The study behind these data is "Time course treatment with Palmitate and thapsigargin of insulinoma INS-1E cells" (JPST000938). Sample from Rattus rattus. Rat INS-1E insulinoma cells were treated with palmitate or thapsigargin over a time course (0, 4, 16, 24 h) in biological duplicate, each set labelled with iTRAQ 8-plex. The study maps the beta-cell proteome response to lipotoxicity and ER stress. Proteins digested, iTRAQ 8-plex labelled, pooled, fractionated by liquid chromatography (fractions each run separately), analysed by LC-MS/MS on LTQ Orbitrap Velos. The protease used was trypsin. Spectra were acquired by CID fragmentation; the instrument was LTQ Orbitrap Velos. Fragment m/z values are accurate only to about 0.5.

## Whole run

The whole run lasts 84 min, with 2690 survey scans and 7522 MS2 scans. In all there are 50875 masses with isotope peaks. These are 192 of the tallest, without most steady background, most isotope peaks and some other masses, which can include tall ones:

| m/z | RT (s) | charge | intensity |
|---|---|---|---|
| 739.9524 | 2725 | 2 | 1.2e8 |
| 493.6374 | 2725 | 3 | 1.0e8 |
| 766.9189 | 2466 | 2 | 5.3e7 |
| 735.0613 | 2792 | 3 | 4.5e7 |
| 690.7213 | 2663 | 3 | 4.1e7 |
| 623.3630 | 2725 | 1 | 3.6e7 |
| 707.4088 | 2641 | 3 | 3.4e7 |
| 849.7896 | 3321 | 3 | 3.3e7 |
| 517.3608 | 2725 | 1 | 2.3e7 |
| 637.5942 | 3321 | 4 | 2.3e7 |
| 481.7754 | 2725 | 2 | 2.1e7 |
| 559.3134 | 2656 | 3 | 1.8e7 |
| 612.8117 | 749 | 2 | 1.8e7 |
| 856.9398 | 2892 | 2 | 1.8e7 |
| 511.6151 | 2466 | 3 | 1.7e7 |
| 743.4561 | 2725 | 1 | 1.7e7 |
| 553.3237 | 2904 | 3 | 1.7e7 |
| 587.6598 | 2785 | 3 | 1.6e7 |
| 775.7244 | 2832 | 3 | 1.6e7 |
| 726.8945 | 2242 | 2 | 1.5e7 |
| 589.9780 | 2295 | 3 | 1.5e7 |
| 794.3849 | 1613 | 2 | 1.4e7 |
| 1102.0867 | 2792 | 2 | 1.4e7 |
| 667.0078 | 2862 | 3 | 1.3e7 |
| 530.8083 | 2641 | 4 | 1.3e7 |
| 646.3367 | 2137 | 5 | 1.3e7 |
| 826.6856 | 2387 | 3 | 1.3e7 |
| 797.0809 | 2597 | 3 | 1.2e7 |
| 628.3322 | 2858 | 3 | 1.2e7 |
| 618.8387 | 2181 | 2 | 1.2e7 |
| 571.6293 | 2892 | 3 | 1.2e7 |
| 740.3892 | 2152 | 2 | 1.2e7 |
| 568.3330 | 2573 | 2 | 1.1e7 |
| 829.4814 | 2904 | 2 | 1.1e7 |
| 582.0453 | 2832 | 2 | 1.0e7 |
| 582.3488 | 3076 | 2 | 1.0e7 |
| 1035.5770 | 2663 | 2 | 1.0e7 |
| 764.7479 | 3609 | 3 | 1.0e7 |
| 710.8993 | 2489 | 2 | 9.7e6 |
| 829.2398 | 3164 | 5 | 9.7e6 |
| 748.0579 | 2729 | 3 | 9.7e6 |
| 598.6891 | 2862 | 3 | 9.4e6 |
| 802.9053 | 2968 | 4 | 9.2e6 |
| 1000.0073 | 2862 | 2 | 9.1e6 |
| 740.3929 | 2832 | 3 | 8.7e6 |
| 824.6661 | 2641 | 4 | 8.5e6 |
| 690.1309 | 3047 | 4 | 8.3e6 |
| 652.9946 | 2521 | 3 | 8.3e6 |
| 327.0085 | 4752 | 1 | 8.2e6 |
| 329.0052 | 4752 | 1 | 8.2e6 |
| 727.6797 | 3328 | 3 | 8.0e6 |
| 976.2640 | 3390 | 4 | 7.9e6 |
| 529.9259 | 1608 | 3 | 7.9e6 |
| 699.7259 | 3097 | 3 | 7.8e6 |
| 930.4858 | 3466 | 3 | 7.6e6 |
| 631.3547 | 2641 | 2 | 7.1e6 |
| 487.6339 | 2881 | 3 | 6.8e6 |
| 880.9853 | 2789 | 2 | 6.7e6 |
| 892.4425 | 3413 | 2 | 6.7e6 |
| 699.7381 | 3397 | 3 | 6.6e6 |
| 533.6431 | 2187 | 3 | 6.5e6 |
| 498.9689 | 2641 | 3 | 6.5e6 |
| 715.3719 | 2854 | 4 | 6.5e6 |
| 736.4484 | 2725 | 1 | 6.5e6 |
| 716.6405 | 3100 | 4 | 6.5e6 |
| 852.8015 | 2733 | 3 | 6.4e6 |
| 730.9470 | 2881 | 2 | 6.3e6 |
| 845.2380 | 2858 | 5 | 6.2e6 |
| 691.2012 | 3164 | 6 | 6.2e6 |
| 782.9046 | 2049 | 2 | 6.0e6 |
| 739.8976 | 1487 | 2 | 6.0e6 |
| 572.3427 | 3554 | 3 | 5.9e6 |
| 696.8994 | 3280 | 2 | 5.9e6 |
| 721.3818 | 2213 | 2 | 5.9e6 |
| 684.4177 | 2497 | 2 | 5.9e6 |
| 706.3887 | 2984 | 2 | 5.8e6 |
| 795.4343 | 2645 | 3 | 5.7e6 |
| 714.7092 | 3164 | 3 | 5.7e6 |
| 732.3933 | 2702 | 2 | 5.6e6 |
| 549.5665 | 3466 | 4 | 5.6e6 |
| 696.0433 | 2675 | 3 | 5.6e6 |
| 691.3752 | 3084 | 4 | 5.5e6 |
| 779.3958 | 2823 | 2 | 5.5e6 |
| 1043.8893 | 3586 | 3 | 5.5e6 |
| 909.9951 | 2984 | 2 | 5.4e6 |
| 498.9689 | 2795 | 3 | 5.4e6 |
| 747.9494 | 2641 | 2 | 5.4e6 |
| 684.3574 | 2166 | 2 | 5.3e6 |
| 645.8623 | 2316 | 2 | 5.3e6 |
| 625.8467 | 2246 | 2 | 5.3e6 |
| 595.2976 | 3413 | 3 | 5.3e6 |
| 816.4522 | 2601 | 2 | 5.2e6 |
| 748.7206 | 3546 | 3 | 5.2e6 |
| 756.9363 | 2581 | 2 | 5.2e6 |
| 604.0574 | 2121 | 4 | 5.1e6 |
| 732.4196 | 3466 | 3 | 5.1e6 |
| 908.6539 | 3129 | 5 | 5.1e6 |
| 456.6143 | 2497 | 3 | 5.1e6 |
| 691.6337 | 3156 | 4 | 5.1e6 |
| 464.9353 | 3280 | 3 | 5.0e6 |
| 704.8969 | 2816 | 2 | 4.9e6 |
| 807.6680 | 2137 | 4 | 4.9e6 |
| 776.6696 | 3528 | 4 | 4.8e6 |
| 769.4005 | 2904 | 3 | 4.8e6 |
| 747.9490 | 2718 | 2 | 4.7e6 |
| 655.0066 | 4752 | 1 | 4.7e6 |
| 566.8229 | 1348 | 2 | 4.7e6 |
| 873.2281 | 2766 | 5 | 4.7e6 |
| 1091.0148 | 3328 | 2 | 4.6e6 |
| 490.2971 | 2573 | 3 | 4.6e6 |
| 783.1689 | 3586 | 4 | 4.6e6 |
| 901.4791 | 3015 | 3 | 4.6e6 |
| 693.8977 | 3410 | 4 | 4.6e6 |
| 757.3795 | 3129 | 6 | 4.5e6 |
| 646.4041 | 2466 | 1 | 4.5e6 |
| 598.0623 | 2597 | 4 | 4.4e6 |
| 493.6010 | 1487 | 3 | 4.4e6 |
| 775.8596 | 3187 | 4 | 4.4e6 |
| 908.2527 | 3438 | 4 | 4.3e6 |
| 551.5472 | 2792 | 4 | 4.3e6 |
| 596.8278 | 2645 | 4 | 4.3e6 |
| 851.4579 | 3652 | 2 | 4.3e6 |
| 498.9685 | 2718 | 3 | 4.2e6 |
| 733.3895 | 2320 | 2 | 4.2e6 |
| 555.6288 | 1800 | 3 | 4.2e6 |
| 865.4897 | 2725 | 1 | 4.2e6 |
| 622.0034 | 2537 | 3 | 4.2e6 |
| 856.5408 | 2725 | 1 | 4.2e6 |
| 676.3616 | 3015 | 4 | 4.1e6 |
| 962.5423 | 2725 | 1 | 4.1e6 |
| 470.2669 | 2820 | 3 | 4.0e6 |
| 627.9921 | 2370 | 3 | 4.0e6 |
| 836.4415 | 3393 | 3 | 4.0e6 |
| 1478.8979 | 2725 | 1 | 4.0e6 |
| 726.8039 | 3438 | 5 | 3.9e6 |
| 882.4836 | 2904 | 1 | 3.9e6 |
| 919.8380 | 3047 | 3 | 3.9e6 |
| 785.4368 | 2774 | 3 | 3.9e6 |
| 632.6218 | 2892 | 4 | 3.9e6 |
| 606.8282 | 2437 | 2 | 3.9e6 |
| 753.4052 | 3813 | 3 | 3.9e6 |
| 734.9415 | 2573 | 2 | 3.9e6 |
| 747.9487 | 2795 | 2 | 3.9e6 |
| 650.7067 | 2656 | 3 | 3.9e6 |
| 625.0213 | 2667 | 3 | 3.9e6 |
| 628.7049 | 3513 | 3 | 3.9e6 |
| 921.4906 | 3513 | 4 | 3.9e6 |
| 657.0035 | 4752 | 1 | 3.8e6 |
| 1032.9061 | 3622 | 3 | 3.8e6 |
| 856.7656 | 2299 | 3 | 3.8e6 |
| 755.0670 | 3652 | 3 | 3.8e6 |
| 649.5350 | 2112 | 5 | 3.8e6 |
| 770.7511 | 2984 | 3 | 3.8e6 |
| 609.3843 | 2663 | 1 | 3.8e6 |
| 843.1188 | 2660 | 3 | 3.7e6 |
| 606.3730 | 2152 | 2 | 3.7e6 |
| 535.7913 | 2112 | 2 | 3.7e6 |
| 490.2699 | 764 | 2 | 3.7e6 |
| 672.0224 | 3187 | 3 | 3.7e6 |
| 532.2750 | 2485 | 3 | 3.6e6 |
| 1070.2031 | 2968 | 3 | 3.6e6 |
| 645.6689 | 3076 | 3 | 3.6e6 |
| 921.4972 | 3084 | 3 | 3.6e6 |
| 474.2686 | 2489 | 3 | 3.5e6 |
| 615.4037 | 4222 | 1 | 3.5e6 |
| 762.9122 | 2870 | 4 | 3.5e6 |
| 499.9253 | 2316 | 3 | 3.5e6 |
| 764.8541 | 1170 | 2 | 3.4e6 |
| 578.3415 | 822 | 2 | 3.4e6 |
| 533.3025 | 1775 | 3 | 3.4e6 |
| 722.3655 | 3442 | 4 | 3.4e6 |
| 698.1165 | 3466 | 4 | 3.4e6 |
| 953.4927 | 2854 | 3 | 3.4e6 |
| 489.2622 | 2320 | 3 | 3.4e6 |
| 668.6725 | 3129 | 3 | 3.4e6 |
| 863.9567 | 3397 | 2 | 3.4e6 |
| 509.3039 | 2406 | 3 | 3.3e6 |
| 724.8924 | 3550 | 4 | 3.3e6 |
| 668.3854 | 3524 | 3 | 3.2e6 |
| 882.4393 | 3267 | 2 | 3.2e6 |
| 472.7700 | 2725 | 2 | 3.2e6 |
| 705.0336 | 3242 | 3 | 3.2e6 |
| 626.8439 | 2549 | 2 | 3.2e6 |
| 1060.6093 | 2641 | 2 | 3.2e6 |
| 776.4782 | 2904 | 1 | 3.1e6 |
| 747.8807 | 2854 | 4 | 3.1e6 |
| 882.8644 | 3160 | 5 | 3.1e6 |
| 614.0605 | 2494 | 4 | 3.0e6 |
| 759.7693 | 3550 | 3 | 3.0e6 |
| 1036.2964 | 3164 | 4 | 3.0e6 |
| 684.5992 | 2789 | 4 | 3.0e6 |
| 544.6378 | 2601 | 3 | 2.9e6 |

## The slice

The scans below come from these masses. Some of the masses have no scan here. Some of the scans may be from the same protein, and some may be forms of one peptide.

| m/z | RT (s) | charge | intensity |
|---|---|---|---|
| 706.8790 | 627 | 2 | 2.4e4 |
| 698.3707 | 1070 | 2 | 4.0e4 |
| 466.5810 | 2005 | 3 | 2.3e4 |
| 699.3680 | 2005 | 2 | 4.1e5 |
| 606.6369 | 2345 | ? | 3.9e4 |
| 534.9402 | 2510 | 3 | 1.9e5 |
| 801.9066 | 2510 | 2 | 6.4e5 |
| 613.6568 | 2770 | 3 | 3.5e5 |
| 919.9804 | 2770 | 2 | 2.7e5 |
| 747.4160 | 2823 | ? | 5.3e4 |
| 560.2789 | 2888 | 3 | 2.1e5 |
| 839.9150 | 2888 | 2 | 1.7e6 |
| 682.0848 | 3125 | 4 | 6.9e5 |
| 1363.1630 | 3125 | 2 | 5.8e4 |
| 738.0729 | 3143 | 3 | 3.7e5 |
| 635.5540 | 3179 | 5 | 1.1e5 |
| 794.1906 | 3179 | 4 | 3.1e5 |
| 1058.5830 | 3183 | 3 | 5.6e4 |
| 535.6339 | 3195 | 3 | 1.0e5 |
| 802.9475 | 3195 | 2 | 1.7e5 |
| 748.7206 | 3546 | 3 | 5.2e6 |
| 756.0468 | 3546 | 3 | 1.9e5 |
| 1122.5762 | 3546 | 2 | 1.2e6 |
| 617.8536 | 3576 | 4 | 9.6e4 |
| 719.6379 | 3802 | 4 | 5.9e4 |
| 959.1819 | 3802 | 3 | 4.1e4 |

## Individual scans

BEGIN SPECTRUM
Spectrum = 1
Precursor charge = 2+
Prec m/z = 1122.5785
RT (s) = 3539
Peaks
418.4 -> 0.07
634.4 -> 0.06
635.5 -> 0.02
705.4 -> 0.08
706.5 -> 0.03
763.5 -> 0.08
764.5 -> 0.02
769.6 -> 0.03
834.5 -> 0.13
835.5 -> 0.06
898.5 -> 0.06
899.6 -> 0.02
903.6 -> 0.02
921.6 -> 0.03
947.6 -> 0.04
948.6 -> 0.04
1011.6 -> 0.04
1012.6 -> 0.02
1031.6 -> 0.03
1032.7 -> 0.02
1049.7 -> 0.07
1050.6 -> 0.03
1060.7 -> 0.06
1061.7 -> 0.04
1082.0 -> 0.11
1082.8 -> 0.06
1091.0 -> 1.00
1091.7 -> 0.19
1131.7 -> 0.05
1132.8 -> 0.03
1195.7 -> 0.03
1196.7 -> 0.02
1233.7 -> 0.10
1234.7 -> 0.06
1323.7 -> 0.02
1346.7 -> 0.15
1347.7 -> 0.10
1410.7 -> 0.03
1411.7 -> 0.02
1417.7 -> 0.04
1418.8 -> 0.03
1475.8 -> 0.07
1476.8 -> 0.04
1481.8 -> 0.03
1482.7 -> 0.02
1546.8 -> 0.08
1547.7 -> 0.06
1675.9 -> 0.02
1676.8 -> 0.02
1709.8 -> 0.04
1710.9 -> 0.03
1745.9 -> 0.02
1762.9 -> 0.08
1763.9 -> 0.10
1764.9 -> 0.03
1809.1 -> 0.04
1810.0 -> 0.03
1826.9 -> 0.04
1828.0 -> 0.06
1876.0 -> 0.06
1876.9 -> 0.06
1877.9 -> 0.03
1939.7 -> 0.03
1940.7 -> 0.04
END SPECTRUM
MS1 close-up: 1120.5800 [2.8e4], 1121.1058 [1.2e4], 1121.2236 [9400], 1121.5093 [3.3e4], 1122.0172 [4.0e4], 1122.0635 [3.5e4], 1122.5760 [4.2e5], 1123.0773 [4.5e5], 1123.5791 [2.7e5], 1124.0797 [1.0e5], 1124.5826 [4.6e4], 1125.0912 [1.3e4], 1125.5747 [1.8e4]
Annotation: 769.6: y6 | 898.5: y7 +E | 1011.6: y8 +I | 1195.7: y10 +AL | 1410.7: y12 +SQ | 1481.8: y13 +A | 1826.9: y16 +SEE | 418.4: b1 +[+304.2054]-L | 634.4: b3 +SE | 763.5: b4 +E | 834.5: b5 +A | 921.6: b6 +S | 1049.7: b7 +Q | 1233.7: b9 +AL | 1346.7: b10 +I | 1475.8: b11 +E | 1546.8: b12 +A | 1709.8: b13 +Y | 1809.1: b14 +V | 903.6: b6-18 | 1031.6: b7-18 | 635.5: b3+i | 764.5: b4+i | 835.5: b5+i | 899.6: y7+i | 1012.6: y8+i | 1050.6: b7+i | 1196.7: y10+i | 1234.7: b9+i | 1347.7: b10+i | 1411.7: y12+i | 1476.8: b11+i | 1482.7: y13+i | 1547.7: b12+i | 1710.9: b13+i | 1810.0: b14+i
Match: [+304.2054]-LSEEASQALIEAYVNM[+15.9949]R (prob. 99%)

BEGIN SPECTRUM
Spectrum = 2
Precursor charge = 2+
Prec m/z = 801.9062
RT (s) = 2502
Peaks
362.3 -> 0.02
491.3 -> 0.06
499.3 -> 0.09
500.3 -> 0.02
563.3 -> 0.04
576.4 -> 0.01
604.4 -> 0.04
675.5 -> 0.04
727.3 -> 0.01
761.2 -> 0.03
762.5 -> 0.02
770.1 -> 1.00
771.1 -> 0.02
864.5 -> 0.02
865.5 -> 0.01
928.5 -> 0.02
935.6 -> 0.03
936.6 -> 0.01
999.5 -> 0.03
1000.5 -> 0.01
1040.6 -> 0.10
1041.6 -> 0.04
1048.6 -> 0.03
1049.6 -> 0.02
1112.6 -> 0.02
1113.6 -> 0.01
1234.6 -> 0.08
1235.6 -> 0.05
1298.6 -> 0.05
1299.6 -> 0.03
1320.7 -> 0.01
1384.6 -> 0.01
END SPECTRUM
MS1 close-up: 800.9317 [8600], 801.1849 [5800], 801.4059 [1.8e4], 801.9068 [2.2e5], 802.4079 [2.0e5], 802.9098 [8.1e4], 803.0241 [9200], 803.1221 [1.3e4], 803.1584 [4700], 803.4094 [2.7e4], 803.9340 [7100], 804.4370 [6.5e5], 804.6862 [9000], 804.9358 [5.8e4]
Annotation: 563.3: y4 | 928.5: y7 +SYD | 999.5: y8 +A | 1112.6: y9 +L | 362.3: b1 +[+304.2054]-G | 491.3: b2 +E | 604.4: b3 +L | 675.5: b4 +A | 762.5: b5 +S | 1040.6: b7 +YD | 1298.6: b9-17 | 576.4: a3 | 1000.5: y8+i | 1041.6: b7+i | 1113.6: y9+i | 1299.6: b9-17+i
Match: [+304.2054]-GELASYDM[+15.9949]QLR (prob. 99%)

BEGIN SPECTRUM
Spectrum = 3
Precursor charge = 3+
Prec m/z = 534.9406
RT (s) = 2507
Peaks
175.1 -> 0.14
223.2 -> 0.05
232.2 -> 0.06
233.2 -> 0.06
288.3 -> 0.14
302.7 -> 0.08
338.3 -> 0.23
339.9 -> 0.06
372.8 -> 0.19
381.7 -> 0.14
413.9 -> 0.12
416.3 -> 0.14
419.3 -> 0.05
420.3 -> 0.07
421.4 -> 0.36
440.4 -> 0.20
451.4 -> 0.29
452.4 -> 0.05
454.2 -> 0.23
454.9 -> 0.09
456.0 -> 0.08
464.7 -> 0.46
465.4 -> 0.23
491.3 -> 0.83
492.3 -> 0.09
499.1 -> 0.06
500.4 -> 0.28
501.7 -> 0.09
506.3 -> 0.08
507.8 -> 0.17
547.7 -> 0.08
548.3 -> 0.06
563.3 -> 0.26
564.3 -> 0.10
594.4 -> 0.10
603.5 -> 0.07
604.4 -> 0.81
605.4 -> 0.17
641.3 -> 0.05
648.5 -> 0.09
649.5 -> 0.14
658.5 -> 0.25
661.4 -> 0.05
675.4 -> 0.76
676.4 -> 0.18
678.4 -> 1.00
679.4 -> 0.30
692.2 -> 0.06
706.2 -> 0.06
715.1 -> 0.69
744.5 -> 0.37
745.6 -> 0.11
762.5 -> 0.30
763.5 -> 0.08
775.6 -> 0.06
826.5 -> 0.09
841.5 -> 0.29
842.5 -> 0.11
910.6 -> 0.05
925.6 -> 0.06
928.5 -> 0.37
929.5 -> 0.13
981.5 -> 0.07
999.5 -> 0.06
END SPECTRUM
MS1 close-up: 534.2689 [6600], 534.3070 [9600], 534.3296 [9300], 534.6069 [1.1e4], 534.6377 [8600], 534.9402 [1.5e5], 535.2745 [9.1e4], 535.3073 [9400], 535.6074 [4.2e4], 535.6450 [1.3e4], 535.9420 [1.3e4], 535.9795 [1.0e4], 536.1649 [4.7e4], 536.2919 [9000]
Same neutral mass as scan 2, in a different charge state and at about the same time. Recurring here: that scan's b2, b3, b4, b5, y4, y7 and y8.
Annotation: 175.1: y1 +R | 288.3: y2 +L | 416.3: y3 +Q | 563.3: y4 +M[+15.9949] | 678.4: y5 +D | 339.9: y5^2 | 841.5: y6 +Y | 421.4: y6^2 | 928.5: y7 +S | 464.7: y7^2 | 999.5: y8 +A | 500.4: y8^2 | 491.3: b2 +[+304.2054]-GE | 604.4: b3 +L | 675.4: b4 +A | 762.5: b5 +S | 381.7: b5^2 | 925.6: b6 +Y | 594.4: b8^2 +DM[+15.9949] | 658.5: b9^2 +Q | 715.1: b10^2 +L | 661.4: y5-17 | 981.5: y8-18 | 744.5: b5-18 | 372.8: b5-18^2 | 649.5: b9-18^2 | 492.3: b2+i | 564.3: y4+i | 605.4: b3+i | 676.4: b4+i | 679.4: y5+i | 745.6: b5-18+i | 763.5: b5+i | 842.5: y6+i | 929.5: y7+i
Match: [+304.2054]-GELASYDM[+15.9949]QLR (prob. 99%)

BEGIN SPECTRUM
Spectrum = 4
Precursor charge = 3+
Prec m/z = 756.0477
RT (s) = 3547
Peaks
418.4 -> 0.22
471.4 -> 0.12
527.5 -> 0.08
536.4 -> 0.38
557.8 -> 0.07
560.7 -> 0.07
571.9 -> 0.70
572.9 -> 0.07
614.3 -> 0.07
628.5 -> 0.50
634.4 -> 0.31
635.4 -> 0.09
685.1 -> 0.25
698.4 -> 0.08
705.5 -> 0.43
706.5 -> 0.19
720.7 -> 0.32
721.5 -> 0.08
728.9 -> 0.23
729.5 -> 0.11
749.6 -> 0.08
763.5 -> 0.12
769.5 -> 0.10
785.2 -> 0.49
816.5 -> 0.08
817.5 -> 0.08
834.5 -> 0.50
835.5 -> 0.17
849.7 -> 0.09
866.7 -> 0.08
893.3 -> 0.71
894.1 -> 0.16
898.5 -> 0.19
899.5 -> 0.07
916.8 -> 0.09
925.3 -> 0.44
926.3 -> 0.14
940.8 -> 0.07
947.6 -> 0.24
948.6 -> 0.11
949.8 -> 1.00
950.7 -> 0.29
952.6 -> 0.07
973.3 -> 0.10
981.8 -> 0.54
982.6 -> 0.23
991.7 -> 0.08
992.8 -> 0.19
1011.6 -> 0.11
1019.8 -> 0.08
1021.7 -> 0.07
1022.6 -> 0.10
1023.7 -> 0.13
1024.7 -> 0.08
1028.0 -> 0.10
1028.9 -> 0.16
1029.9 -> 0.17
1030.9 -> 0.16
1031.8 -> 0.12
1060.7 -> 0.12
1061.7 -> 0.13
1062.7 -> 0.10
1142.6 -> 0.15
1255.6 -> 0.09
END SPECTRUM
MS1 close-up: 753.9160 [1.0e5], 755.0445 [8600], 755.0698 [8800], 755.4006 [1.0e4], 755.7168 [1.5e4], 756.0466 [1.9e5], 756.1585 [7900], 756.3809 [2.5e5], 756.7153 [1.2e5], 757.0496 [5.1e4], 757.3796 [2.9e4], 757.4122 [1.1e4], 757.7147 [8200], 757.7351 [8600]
Relative to scan 1, the neutral mass is about 21.98 Da heavier. Shared peaks include that scan's b1, b3, y6, y7 and y8. Moved by the same mass: that scan's b9 to 1255.6.
Annotation: 698.4: y5 | 769.5: y6 +A | 898.5: y7 +E | 1011.6: y8 +I | 925.3: y16^2 | 418.4: b1 +[+304.2054]-L | 634.4: b3 +SE | 536.4: b7^2 | 1142.6: b8 +A | 571.9: b8^2 | 1255.6: b9 +L | 628.5: b9^2 | 685.1: b10^2 +I | 749.6: b11^2 +E | 785.2: b12^2 +A | 866.7: b13^2 +Y | 973.3: b15^2 +VN | 635.4: b3+i | 899.5: y7+i
Match: [+304.2054]-LSEEASQALIEAYVNM[+15.9949]R with a sodium ion in place of a proton (+21.982 Da) (unlocalised) (prob. 90%)

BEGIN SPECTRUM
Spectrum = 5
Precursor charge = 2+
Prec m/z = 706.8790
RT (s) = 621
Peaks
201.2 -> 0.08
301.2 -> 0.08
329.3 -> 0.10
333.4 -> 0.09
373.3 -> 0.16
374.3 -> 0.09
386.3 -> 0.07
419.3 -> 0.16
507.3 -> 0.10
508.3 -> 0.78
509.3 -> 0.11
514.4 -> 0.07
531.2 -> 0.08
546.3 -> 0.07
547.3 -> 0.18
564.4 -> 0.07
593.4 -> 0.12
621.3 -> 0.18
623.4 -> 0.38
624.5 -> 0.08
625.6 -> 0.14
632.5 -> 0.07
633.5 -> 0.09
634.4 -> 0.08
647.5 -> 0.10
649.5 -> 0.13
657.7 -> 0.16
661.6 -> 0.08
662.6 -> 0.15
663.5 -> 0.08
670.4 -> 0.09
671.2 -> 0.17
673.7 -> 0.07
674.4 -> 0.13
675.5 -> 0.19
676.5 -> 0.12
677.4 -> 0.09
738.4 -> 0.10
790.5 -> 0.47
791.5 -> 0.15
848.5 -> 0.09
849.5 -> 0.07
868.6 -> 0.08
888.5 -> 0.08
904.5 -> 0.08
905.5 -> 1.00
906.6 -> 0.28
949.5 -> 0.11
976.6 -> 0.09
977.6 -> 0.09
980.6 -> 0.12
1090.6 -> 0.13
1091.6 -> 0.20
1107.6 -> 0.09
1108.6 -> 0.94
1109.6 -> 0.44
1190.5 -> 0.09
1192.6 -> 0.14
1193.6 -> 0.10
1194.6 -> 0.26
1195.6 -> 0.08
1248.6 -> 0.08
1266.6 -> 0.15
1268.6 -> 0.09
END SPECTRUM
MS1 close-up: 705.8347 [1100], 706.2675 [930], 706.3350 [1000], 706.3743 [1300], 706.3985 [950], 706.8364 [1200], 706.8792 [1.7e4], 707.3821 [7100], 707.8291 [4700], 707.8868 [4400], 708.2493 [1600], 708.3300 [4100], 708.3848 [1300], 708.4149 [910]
Annotation: 508.3: y2 +GK[+304.2054] | 623.4: y3 +D | 738.4: y4 +D | 419.3: b1 +[+304.2054]-N | 547.3: b2 +Q | 675.5: b3 +Q | 790.5: b4 +D | 905.5: b5 +D | 888.5: b5-17 | 647.5: a3 | 509.3: y2+i | 624.5: y3+i | 791.5: b4+i | 906.6: b5+i
Match: [+304.2054]-NQQDDGK[+304.2054] (prob. 98%)

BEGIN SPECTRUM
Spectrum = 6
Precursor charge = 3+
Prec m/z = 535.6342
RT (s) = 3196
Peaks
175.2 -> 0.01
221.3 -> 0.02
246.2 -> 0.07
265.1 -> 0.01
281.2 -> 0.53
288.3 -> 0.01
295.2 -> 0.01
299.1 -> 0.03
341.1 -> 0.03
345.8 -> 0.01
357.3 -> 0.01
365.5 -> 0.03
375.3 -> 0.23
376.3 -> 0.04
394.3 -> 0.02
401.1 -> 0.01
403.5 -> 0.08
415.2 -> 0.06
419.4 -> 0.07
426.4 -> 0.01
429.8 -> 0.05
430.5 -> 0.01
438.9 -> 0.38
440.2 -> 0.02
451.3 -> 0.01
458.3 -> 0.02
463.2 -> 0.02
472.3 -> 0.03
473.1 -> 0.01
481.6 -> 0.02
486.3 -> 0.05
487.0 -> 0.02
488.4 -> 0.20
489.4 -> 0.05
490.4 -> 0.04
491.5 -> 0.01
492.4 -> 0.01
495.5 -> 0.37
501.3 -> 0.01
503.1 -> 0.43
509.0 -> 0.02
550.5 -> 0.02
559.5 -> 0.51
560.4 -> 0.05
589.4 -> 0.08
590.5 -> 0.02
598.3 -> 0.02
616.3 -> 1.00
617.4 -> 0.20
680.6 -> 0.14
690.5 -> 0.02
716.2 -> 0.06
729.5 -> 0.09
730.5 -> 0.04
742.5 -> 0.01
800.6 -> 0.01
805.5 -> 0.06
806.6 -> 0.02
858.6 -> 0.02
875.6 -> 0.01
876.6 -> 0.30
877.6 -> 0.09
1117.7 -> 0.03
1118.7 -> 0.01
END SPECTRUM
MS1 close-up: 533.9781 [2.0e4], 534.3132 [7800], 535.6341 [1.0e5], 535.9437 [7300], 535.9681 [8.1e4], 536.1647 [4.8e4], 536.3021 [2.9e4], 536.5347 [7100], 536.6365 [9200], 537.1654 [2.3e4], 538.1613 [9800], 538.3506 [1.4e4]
Annotation: 246.2: y2 +AR | 375.3: y3 +E | 488.4: y4 +L | 559.5: y5 +A | 729.5: y7 +LG | 365.5: y7^2 | 800.6: y8 +A | 509.0: y10^2 +TD | 419.4: b1 +[+304.2054]-N | 589.4: b3 +VA | 805.5: b5 +TD | 403.5: b5^2 | 876.6: b6 +A | 438.9: b6^2 | 495.5: b7^2 +L | 1117.7: b9 +GA | 680.6: b11^2 +LE | 716.2: b12^2 +A | 858.6: b6-18 | 429.8: b6-18^2 | 486.3: b7-18^2 | 550.5: b9-18^2 | 616.3: y6 or b10^2 | 376.3: y3+i | 489.4: y4+i | 560.4: y5+i | 590.5: b3+i | 730.5: y7+i | 806.6: b5+i | 877.6: b6+i | 1118.7: b9+i
Match: [+304.2054]-NVATDALGALEAR (prob. 99%)

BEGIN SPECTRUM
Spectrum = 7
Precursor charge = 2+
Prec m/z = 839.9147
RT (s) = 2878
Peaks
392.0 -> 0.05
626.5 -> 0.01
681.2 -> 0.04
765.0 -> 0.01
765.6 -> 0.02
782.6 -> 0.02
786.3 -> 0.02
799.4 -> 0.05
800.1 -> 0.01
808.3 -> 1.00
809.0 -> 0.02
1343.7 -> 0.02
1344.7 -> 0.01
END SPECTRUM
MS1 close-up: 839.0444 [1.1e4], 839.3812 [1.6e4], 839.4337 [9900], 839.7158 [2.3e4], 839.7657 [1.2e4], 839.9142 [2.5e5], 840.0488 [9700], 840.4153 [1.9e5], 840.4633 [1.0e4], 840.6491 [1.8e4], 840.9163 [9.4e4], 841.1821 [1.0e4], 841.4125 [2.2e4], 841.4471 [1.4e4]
Annotation: 626.5: y5 | 681.2: y11^2
Match: [+42.0106]-M[+15.9949]ETFTNDRLQLPR (prob. 90%)

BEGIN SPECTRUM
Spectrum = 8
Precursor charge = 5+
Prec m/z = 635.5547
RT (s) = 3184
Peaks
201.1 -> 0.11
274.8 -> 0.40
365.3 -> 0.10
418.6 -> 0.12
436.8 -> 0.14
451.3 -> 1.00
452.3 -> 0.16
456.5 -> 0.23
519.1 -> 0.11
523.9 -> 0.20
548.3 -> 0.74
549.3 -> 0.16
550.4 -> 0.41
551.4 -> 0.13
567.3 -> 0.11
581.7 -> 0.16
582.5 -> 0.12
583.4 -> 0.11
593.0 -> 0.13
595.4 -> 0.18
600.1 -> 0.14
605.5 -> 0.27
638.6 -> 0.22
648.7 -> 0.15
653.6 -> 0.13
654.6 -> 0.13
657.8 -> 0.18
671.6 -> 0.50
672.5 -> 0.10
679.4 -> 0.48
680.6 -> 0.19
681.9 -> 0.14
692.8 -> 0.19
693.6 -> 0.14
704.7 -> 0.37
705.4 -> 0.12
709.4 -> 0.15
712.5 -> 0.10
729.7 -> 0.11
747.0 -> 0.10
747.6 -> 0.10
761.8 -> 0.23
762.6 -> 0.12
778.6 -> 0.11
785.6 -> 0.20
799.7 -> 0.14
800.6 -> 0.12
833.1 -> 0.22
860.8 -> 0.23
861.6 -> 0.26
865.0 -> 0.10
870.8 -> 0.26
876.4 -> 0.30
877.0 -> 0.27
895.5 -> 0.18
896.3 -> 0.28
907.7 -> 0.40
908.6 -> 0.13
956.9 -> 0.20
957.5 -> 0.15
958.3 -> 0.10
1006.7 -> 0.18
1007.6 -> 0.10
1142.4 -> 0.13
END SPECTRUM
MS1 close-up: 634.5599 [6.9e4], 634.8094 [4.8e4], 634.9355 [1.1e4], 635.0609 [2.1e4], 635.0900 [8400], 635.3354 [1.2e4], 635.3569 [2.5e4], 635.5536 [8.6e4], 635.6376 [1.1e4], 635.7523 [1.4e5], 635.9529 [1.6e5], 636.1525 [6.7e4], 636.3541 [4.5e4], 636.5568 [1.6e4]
Annotation: 451.3: y1 +K[+304.2054] | 550.4: y2 +V | 679.4: y3 +E | 778.6: y4 +V | 895.5: y14^2 | 605.5: b3 +[+304.2054]-NGE | 593.0: b5^2 +K[+304.2054]M[+15.9949] | 785.6: b9^2 | 907.7: b11^2 +ED | 956.9: b12^2 +V | 1142.4: b16^2 | 1006.7: y6 or b13^2 | 452.3: y1+i | 551.4: y2+i | 680.6: y3+i
Match: [+304.2054]-NGEK[+304.2054]M[+15.9949]SINAEDVVVGDLVEVK[+304.2054] (prob. 99%)

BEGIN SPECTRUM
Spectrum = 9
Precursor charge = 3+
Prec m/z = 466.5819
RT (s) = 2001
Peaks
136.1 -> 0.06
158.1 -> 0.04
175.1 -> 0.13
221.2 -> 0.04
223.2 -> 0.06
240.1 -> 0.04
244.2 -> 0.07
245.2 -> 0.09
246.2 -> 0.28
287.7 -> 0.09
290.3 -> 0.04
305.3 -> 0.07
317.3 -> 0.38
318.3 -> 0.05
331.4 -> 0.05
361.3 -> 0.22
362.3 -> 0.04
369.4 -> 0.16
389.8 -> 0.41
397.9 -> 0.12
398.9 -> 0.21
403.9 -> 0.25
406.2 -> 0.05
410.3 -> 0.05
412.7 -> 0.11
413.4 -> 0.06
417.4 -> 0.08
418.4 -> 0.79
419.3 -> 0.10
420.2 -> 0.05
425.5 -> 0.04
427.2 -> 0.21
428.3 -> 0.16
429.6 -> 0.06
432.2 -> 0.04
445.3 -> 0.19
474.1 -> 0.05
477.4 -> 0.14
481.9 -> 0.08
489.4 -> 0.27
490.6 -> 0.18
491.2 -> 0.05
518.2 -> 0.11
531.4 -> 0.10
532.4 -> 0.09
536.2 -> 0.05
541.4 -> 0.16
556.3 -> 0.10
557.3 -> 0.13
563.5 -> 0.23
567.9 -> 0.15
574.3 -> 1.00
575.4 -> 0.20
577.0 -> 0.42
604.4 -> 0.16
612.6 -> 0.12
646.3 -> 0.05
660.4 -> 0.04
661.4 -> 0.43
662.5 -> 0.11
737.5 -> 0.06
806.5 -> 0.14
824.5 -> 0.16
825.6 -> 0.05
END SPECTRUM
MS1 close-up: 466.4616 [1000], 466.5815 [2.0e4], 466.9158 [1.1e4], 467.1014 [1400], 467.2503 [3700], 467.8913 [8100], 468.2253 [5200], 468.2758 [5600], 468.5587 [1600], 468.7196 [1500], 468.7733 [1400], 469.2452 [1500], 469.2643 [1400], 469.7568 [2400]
Annotation: 175.1: y1 +R | 246.2: y2 +A | 317.3: y3 +A | 445.3: y4 +Q | 223.2: y4^2 | 574.3: y5 +E | 287.7: y5^2 | 737.5: y6 +Y | 369.4: y6^2 | 397.9: y7^2 +G | 418.4: b1 +[+304.2054]-I | 489.4: b2 +A | 604.4: b3 +D | 661.4: b4 +G | 824.5: b5 +Y | 412.7: b5^2 | 477.4: b6^2 +E | 541.4: b7^2 +Q | 577.0: b8^2 +A | 612.6: b9^2 +A | 556.3: y5-18 | 557.3: y5-17 | 806.5: b5-18 | 403.9: b5-18^2 | 567.9: b8-18^2 | 136.1: Y immonium | 419.3: b1+i | 575.4: y5+i | 662.5: b4+i | 825.6: b5+i
Match: [+304.2054]-IADGYEQAAR (prob. 99%)

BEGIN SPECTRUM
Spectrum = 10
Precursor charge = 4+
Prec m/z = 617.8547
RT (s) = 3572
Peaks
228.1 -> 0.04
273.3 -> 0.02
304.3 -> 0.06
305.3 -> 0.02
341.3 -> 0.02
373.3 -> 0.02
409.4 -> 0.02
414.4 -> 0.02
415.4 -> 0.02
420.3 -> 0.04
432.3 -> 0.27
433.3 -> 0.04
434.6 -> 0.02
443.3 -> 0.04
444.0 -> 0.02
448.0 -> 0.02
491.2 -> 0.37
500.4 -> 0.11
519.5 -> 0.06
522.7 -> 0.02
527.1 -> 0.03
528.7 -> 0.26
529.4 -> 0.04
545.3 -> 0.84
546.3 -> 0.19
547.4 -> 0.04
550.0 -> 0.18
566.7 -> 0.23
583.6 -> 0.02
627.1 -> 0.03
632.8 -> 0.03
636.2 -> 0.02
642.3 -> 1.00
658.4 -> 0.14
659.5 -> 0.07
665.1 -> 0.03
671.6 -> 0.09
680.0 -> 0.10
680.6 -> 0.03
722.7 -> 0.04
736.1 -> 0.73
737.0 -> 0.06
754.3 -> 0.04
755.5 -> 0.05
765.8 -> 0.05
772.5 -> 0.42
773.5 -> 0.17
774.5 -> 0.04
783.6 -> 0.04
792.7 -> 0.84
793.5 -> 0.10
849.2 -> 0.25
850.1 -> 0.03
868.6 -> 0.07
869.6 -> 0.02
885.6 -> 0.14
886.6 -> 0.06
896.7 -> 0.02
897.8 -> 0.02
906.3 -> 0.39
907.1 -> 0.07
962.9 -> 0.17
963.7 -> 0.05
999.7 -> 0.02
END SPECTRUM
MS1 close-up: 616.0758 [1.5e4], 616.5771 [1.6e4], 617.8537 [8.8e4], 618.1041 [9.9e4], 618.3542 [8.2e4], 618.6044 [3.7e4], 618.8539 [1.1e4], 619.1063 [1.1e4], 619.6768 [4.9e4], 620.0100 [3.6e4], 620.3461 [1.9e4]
Annotation: 304.3: y2 +ER | 432.3: y3 +Q | 545.3: y4 +I | 658.4: y5 +I | 772.5: y6 +N | 885.6: y7 +I | 443.3: y7^2 | 420.3: b1 +[+304.2054]-D | 999.7: b3 +FK[+304.2054] | 550.0: b4^2 +V | 671.6: b6^2 +DQ | 736.1: b7^2 +E | 792.7: b8^2 +I | 849.2: b9^2 +I | 906.3: b10^2 +N | 962.9: b11^2 +I | 868.6: y7-17 | 433.3: y3+i | 546.3: y4+i | 659.5: y5+i | 773.5: y6+i | 869.6: y7-17+i | 886.6: y7+i
Match: [+304.2054]-DFK[+304.2054]VDQEIINIIQER (prob. 99%)

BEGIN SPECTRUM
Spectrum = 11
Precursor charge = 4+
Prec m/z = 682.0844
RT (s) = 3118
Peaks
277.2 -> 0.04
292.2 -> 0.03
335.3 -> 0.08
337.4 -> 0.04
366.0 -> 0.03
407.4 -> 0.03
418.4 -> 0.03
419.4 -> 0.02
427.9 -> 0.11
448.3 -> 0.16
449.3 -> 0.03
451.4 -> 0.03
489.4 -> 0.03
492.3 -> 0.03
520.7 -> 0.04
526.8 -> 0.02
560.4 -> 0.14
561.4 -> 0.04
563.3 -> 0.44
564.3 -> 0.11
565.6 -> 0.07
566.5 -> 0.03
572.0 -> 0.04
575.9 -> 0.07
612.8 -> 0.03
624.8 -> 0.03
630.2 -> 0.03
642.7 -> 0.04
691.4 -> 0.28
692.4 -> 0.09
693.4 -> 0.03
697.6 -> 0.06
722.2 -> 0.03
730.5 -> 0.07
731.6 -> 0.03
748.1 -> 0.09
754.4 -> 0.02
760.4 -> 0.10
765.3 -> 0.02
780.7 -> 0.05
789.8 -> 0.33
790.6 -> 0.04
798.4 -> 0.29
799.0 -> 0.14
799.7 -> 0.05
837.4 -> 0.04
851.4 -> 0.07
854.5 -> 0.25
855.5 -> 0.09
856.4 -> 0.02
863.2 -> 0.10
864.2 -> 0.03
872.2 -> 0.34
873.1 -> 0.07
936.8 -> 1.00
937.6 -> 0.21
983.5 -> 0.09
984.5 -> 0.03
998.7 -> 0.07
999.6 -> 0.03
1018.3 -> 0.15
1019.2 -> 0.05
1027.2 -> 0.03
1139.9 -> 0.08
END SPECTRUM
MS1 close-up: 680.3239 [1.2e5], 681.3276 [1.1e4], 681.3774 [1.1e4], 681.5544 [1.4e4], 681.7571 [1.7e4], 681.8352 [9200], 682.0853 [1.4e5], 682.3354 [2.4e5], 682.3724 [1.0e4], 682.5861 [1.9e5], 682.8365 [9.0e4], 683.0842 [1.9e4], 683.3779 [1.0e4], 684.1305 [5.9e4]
Annotation: 335.3: y2 +C[+57.0215]R | 448.3: y3 +L | 563.3: y4 +D | 691.4: y5 +Q | 854.5: y6 +Y | 427.9: y6^2 | 983.5: y7 +E | 492.3: y7^2 | 998.7: y17^2 | 1027.2: y18^2 +G | 418.4: b1 +[+304.2054]-L | 489.4: b2 +A | 560.4: b3 +A | 730.5: b5 +LG | 697.6: b12^2 | 748.1: b13^2 +T | 798.4: b14^2 +T | 872.2: b15^2 +F | 936.8: b16^2 +E | 1018.3: b17^2 +Y | 837.4: y6-17 | 789.8: b14-18^2 | 863.2: b15-18^2 | 449.3: y3+i | 561.4: b3+i | 564.3: y4+i | 692.4: y5+i | 731.6: b5+i | 855.5: y6+i | 984.5: y7+i
Match: [+304.2054]-LAALGPEGAHGDTTFEYQDLC[+57.0215]R (prob. 99%)

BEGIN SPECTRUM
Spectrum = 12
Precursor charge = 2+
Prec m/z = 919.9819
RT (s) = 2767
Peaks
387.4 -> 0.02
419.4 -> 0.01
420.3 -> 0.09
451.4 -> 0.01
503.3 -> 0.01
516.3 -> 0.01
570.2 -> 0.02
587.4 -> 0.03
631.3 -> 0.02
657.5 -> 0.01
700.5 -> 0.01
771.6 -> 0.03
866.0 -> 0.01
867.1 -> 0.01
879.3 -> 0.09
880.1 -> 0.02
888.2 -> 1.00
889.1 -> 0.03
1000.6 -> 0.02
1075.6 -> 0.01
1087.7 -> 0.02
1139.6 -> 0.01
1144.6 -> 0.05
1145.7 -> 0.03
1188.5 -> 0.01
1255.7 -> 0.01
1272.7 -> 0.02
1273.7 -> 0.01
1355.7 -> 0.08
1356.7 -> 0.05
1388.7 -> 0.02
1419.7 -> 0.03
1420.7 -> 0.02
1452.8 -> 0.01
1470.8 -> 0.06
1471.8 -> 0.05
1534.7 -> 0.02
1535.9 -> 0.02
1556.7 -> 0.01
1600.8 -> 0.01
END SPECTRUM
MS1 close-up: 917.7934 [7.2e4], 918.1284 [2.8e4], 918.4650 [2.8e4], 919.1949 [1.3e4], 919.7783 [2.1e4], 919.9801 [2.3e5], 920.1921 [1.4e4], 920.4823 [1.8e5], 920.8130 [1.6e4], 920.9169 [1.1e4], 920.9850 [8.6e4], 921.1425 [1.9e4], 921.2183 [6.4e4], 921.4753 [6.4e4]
Annotation: 387.4: y3 +IVR | 587.4: y5 +AE | 700.5: y6 +L | 771.6: y7 +A | 1000.6: y9 +TQ | 1144.6: y11 +GS | 1272.7: y12 +Q | 1419.7: y13 +M[+15.9949] | 420.3: b1 +[+304.2054]-D | 1139.6: b8 | 1452.8: b11 +LAE | 1145.7: y11+i | 1273.7: y12+i | 1420.7: y13+i
Match: [+304.2054]-DM[+15.9949]QGSTQALAEIVR (prob. 90%)

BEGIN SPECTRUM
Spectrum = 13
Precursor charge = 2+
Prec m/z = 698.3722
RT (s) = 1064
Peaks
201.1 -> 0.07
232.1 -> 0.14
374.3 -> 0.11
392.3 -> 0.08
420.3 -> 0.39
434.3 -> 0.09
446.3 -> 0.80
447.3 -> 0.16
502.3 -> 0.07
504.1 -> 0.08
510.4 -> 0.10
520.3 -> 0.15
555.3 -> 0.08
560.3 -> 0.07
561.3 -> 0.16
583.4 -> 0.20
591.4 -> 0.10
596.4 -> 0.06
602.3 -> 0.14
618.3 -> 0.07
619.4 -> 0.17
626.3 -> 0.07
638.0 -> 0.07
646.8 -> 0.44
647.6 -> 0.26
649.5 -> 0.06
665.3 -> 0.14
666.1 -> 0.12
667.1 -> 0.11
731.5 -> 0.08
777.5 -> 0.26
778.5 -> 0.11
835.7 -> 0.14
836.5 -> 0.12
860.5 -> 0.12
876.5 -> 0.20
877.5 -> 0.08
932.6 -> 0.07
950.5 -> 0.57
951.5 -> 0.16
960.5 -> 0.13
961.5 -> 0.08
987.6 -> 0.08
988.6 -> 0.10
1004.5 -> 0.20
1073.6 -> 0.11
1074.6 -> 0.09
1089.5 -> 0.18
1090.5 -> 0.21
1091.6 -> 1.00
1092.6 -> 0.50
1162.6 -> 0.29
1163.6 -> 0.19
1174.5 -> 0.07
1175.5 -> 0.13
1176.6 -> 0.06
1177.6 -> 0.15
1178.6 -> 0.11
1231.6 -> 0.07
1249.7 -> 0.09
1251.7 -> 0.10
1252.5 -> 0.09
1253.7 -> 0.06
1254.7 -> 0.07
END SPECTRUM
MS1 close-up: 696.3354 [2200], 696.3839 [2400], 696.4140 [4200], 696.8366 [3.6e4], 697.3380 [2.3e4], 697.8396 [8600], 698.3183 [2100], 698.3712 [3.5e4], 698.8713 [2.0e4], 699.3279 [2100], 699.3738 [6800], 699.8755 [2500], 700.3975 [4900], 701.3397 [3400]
Annotation: 446.3: y4 | 561.3: y5 +D | 777.5: y7 +SE | 876.5: y8 +V | 1004.5: y9 +Q | 392.3: b1 +[+304.2054]-S | 520.3: b2 +Q | 619.4: b3 +V | 950.5: b6 +SED | 987.6: y9-17 | 502.3: b2-18 | 602.3: b3-17 | 932.6: b6-18 | 1090.5: b8-18 | 1091.6: b8-17 | 591.4: a3 | 447.3: y4+i | 778.5: y7+i | 877.5: y8+i | 951.5: b6+i | 1092.6: b8-17+i
Match: [+304.2054]-SQVSEDGTLR (prob. 98%)

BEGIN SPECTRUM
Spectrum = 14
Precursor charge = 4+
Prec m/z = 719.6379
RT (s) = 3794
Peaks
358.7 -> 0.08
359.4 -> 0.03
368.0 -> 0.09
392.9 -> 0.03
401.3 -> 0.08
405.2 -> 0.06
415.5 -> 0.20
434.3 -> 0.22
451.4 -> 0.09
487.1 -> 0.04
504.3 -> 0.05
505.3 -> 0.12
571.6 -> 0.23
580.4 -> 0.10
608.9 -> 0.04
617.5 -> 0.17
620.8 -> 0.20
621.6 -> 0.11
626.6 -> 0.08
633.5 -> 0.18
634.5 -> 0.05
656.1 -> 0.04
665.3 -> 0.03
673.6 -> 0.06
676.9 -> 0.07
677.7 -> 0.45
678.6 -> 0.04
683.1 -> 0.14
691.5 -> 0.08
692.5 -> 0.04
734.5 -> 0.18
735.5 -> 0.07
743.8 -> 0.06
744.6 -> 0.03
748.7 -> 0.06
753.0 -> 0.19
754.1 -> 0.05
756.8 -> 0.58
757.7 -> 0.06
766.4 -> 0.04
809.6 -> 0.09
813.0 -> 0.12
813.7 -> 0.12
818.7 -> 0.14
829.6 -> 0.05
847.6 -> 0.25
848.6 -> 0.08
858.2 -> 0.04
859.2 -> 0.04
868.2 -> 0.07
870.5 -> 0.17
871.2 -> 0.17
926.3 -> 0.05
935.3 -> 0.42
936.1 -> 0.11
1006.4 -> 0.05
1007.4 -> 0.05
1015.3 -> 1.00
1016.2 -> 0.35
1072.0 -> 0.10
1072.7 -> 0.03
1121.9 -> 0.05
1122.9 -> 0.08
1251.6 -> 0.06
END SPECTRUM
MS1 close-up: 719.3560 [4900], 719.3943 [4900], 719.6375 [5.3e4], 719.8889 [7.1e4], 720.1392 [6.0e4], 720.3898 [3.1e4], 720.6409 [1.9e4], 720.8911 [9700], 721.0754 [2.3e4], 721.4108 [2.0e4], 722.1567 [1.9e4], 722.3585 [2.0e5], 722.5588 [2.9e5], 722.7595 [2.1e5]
Annotation: 451.4: y3 +YLR | 580.4: y4 +E | 571.6: y6^2 +K[+304.2054]E | 677.7: y8^2 +LV | 756.8: y10^2 +SA | 813.0: y11^2 +L | 870.5: y12^2 +D | 935.3: y13^2 +E | 1015.3: y14^2 +C[+57.0215] | 1072.0: y15^2 +L | 434.3: b1 +[+304.2054]-E | 505.3: b2 +A | 633.5: b3 +Q | 734.5: b4 +T | 368.0: b4^2 | 847.6: b5 +L | 1251.6: b8 +C[+57.0215]ED | 626.6: b8^2 | 683.1: b9^2 +L | 818.7: b12^2 +SAL | 868.2: b13^2 +V | 691.5: y5-18 | 829.6: b5-18 | 753.0: b11-18^2 | 809.6: b12-18^2 | 634.5: b3+i | 735.5: b4+i | 848.6: b5+i
Match: [+304.2054]-EAQTLC[+57.0215]EDLSALVK[+304.2054]EEYLR (prob. 99%)

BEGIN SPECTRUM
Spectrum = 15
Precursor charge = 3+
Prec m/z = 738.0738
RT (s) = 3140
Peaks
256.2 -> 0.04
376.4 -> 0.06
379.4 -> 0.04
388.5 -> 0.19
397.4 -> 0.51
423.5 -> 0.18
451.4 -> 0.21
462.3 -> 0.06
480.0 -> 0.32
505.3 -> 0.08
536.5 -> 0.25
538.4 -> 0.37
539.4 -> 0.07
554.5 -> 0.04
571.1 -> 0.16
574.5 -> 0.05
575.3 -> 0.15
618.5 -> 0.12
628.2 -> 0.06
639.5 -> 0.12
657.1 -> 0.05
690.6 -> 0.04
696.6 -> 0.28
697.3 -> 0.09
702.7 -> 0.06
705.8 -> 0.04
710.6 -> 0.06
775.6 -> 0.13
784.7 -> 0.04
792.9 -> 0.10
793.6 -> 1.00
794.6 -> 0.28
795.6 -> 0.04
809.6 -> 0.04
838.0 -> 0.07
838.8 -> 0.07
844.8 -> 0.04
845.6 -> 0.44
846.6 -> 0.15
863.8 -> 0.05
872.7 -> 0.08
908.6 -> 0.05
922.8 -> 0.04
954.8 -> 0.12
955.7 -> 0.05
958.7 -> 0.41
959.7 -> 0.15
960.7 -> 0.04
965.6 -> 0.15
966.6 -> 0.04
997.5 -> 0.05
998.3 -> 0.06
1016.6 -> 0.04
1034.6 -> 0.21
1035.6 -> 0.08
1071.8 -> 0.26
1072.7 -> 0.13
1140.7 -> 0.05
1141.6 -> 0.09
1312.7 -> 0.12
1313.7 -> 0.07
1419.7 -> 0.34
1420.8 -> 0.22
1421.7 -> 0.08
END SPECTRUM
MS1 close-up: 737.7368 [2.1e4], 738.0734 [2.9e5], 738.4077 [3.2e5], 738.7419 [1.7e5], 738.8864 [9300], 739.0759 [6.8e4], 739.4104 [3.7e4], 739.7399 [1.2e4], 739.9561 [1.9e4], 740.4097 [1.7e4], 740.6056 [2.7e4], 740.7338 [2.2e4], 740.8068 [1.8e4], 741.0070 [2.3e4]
Annotation: none
Match: not identified

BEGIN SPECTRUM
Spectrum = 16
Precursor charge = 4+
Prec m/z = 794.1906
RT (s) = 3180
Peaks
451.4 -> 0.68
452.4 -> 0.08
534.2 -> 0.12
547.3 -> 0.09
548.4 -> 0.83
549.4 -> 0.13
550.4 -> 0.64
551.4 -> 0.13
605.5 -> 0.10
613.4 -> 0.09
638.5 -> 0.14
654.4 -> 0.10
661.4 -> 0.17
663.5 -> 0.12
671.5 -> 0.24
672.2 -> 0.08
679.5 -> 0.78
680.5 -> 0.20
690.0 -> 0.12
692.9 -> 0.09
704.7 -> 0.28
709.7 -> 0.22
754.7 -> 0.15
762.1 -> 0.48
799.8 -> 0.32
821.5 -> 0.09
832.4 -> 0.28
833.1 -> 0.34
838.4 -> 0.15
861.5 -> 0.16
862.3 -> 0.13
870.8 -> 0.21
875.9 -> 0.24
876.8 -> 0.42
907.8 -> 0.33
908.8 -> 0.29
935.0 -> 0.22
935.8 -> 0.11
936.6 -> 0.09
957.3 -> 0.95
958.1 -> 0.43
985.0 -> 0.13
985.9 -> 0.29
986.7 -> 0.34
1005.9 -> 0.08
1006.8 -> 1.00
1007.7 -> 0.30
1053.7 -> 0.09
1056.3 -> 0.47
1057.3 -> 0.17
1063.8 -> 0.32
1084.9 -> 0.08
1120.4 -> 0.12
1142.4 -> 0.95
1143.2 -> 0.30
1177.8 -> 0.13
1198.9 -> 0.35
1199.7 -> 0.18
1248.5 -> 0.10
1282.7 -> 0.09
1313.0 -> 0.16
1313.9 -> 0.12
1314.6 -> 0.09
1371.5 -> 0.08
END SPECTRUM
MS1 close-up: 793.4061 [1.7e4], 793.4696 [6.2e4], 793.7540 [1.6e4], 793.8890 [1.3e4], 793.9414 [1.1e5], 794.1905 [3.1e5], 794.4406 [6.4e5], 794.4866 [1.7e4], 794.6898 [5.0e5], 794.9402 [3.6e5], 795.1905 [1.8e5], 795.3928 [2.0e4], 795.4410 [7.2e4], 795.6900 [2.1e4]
The same neutral mass as scan 8, at another charge and at about the same time. Shared peaks include that scan's b3, b11^2, b12^2, b16^2, y1, y2 and y3.
Annotation: 451.4: y1 +K[+304.2054] | 550.4: y2 +V | 679.5: y3 +E | 1063.8: y7 | 838.4: y13^2 | 605.5: b3 +[+304.2054]-NGE | 692.9: b7^2 | 907.8: b11^2 | 957.3: b12^2 +V | 1056.3: b14^2 +VV | 1084.9: b15^2 +G | 1142.4: b16^2 +D | 1198.9: b17^2 +L | 1248.5: b18^2 +V | 1313.0: b19^2 +E | 661.4: y3-18 | 672.2: y10-18^2 | 1006.8: b13^2 or y6 | 452.4: y1+i | 551.4: y2+i | 680.5: y3+i
Match: [+304.2054]-NGEK[+304.2054]M[+15.9949]SINAEDVVVGDLVEVK[+304.2054] (prob. 99%)

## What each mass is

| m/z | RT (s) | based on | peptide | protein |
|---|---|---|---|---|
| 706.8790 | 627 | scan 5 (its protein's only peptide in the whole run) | [+304.2054]-NQQDDGK[+304.2054] | Hnrnpdl (rests on one peptide) |
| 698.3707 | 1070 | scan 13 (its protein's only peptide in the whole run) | [+304.2054]-SQVSEDGTLR | Hid1 (rests on one peptide) |
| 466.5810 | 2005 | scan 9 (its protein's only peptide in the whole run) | [+304.2054]-IADGYEQAAR | Cct5 (rests on one peptide) |
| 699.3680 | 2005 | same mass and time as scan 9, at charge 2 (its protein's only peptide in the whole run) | [+304.2054]-IADGYEQAAR | Cct5 (rests on one peptide) |
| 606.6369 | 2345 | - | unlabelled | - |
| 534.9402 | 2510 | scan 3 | [+304.2054]-GELASYDM[+15.9949]QLR | Idh3B |
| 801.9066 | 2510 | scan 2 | [+304.2054]-GELASYDM[+15.9949]QLR | Idh3B |
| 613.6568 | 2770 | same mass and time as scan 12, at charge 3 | [+304.2054]-DM[+15.9949]QGSTQALAEIVR | Dst |
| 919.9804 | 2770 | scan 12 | [+304.2054]-DM[+15.9949]QGSTQALAEIVR | Dst |
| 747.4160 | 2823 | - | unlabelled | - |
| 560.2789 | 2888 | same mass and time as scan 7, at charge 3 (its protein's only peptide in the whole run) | [+42.0106]-M[+15.9949]ETFTNDRLQLPR | Lnpep (rests on one peptide) |
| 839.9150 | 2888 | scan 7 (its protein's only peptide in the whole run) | [+42.0106]-M[+15.9949]ETFTNDRLQLPR | Lnpep (rests on one peptide) |
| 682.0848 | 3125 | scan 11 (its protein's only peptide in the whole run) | [+304.2054]-LAALGPEGAHGDTTFEYQDLC[+57.0215]R | Ptprn (rests on one peptide) |
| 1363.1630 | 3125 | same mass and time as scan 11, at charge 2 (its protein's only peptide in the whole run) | [+304.2054]-LAALGPEGAHGDTTFEYQDLC[+57.0215]R | Ptprn (rests on one peptide) |
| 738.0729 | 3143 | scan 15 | unlabelled | - |
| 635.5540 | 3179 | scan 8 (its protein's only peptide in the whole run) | [+304.2054]-NGEK[+304.2054]M[+15.9949]SINAEDVVVGDLVEVK[+304.2054] | Atp1a1 (rests on one peptide) |
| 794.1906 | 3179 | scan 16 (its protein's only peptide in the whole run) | [+304.2054]-NGEK[+304.2054]M[+15.9949]SINAEDVVVGDLVEVK[+304.2054] | Atp1a1 (rests on one peptide) |
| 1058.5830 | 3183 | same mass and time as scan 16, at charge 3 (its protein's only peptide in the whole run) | [+304.2054]-NGEK[+304.2054]M[+15.9949]SINAEDVVVGDLVEVK[+304.2054] | Atp1a1 (rests on one peptide) |
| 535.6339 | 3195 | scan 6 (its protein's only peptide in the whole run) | [+304.2054]-NVATDALGALEAR | Reep6 (rests on one peptide) |
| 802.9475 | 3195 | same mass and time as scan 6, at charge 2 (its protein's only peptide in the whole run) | [+304.2054]-NVATDALGALEAR | Reep6 (rests on one peptide) |
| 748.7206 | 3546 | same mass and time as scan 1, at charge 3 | [+304.2054]-LSEEASQALIEAYVNM[+15.9949]R | Mcm4 |
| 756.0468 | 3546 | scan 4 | [+304.2054]-LSEEASQALIEAYVNM[+15.9949]R with a sodium ion in place of a proton (+21.982 Da) (unlocalised) | Mcm4 |
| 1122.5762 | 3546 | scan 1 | [+304.2054]-LSEEASQALIEAYVNM[+15.9949]R | Mcm4 |
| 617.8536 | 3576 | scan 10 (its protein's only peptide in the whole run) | [+304.2054]-DFK[+304.2054]VDQEIINIIQER | Ndufb10 (rests on one peptide) |
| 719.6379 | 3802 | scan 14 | [+304.2054]-EAQTLC[+57.0215]EDLSALVK[+304.2054]EEYLR | Dst |
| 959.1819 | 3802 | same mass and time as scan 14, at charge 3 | [+304.2054]-EAQTLC[+57.0215]EDLSALVK[+304.2054]EEYLR | Dst |

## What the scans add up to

- Scans 12 and 14: 2 peptides of Dystonin (Dst, A0A8I5ZQD4, Rattus norvegicus). These scans cover residues 3780-3793 and 4888-4906 of its 7701 residues.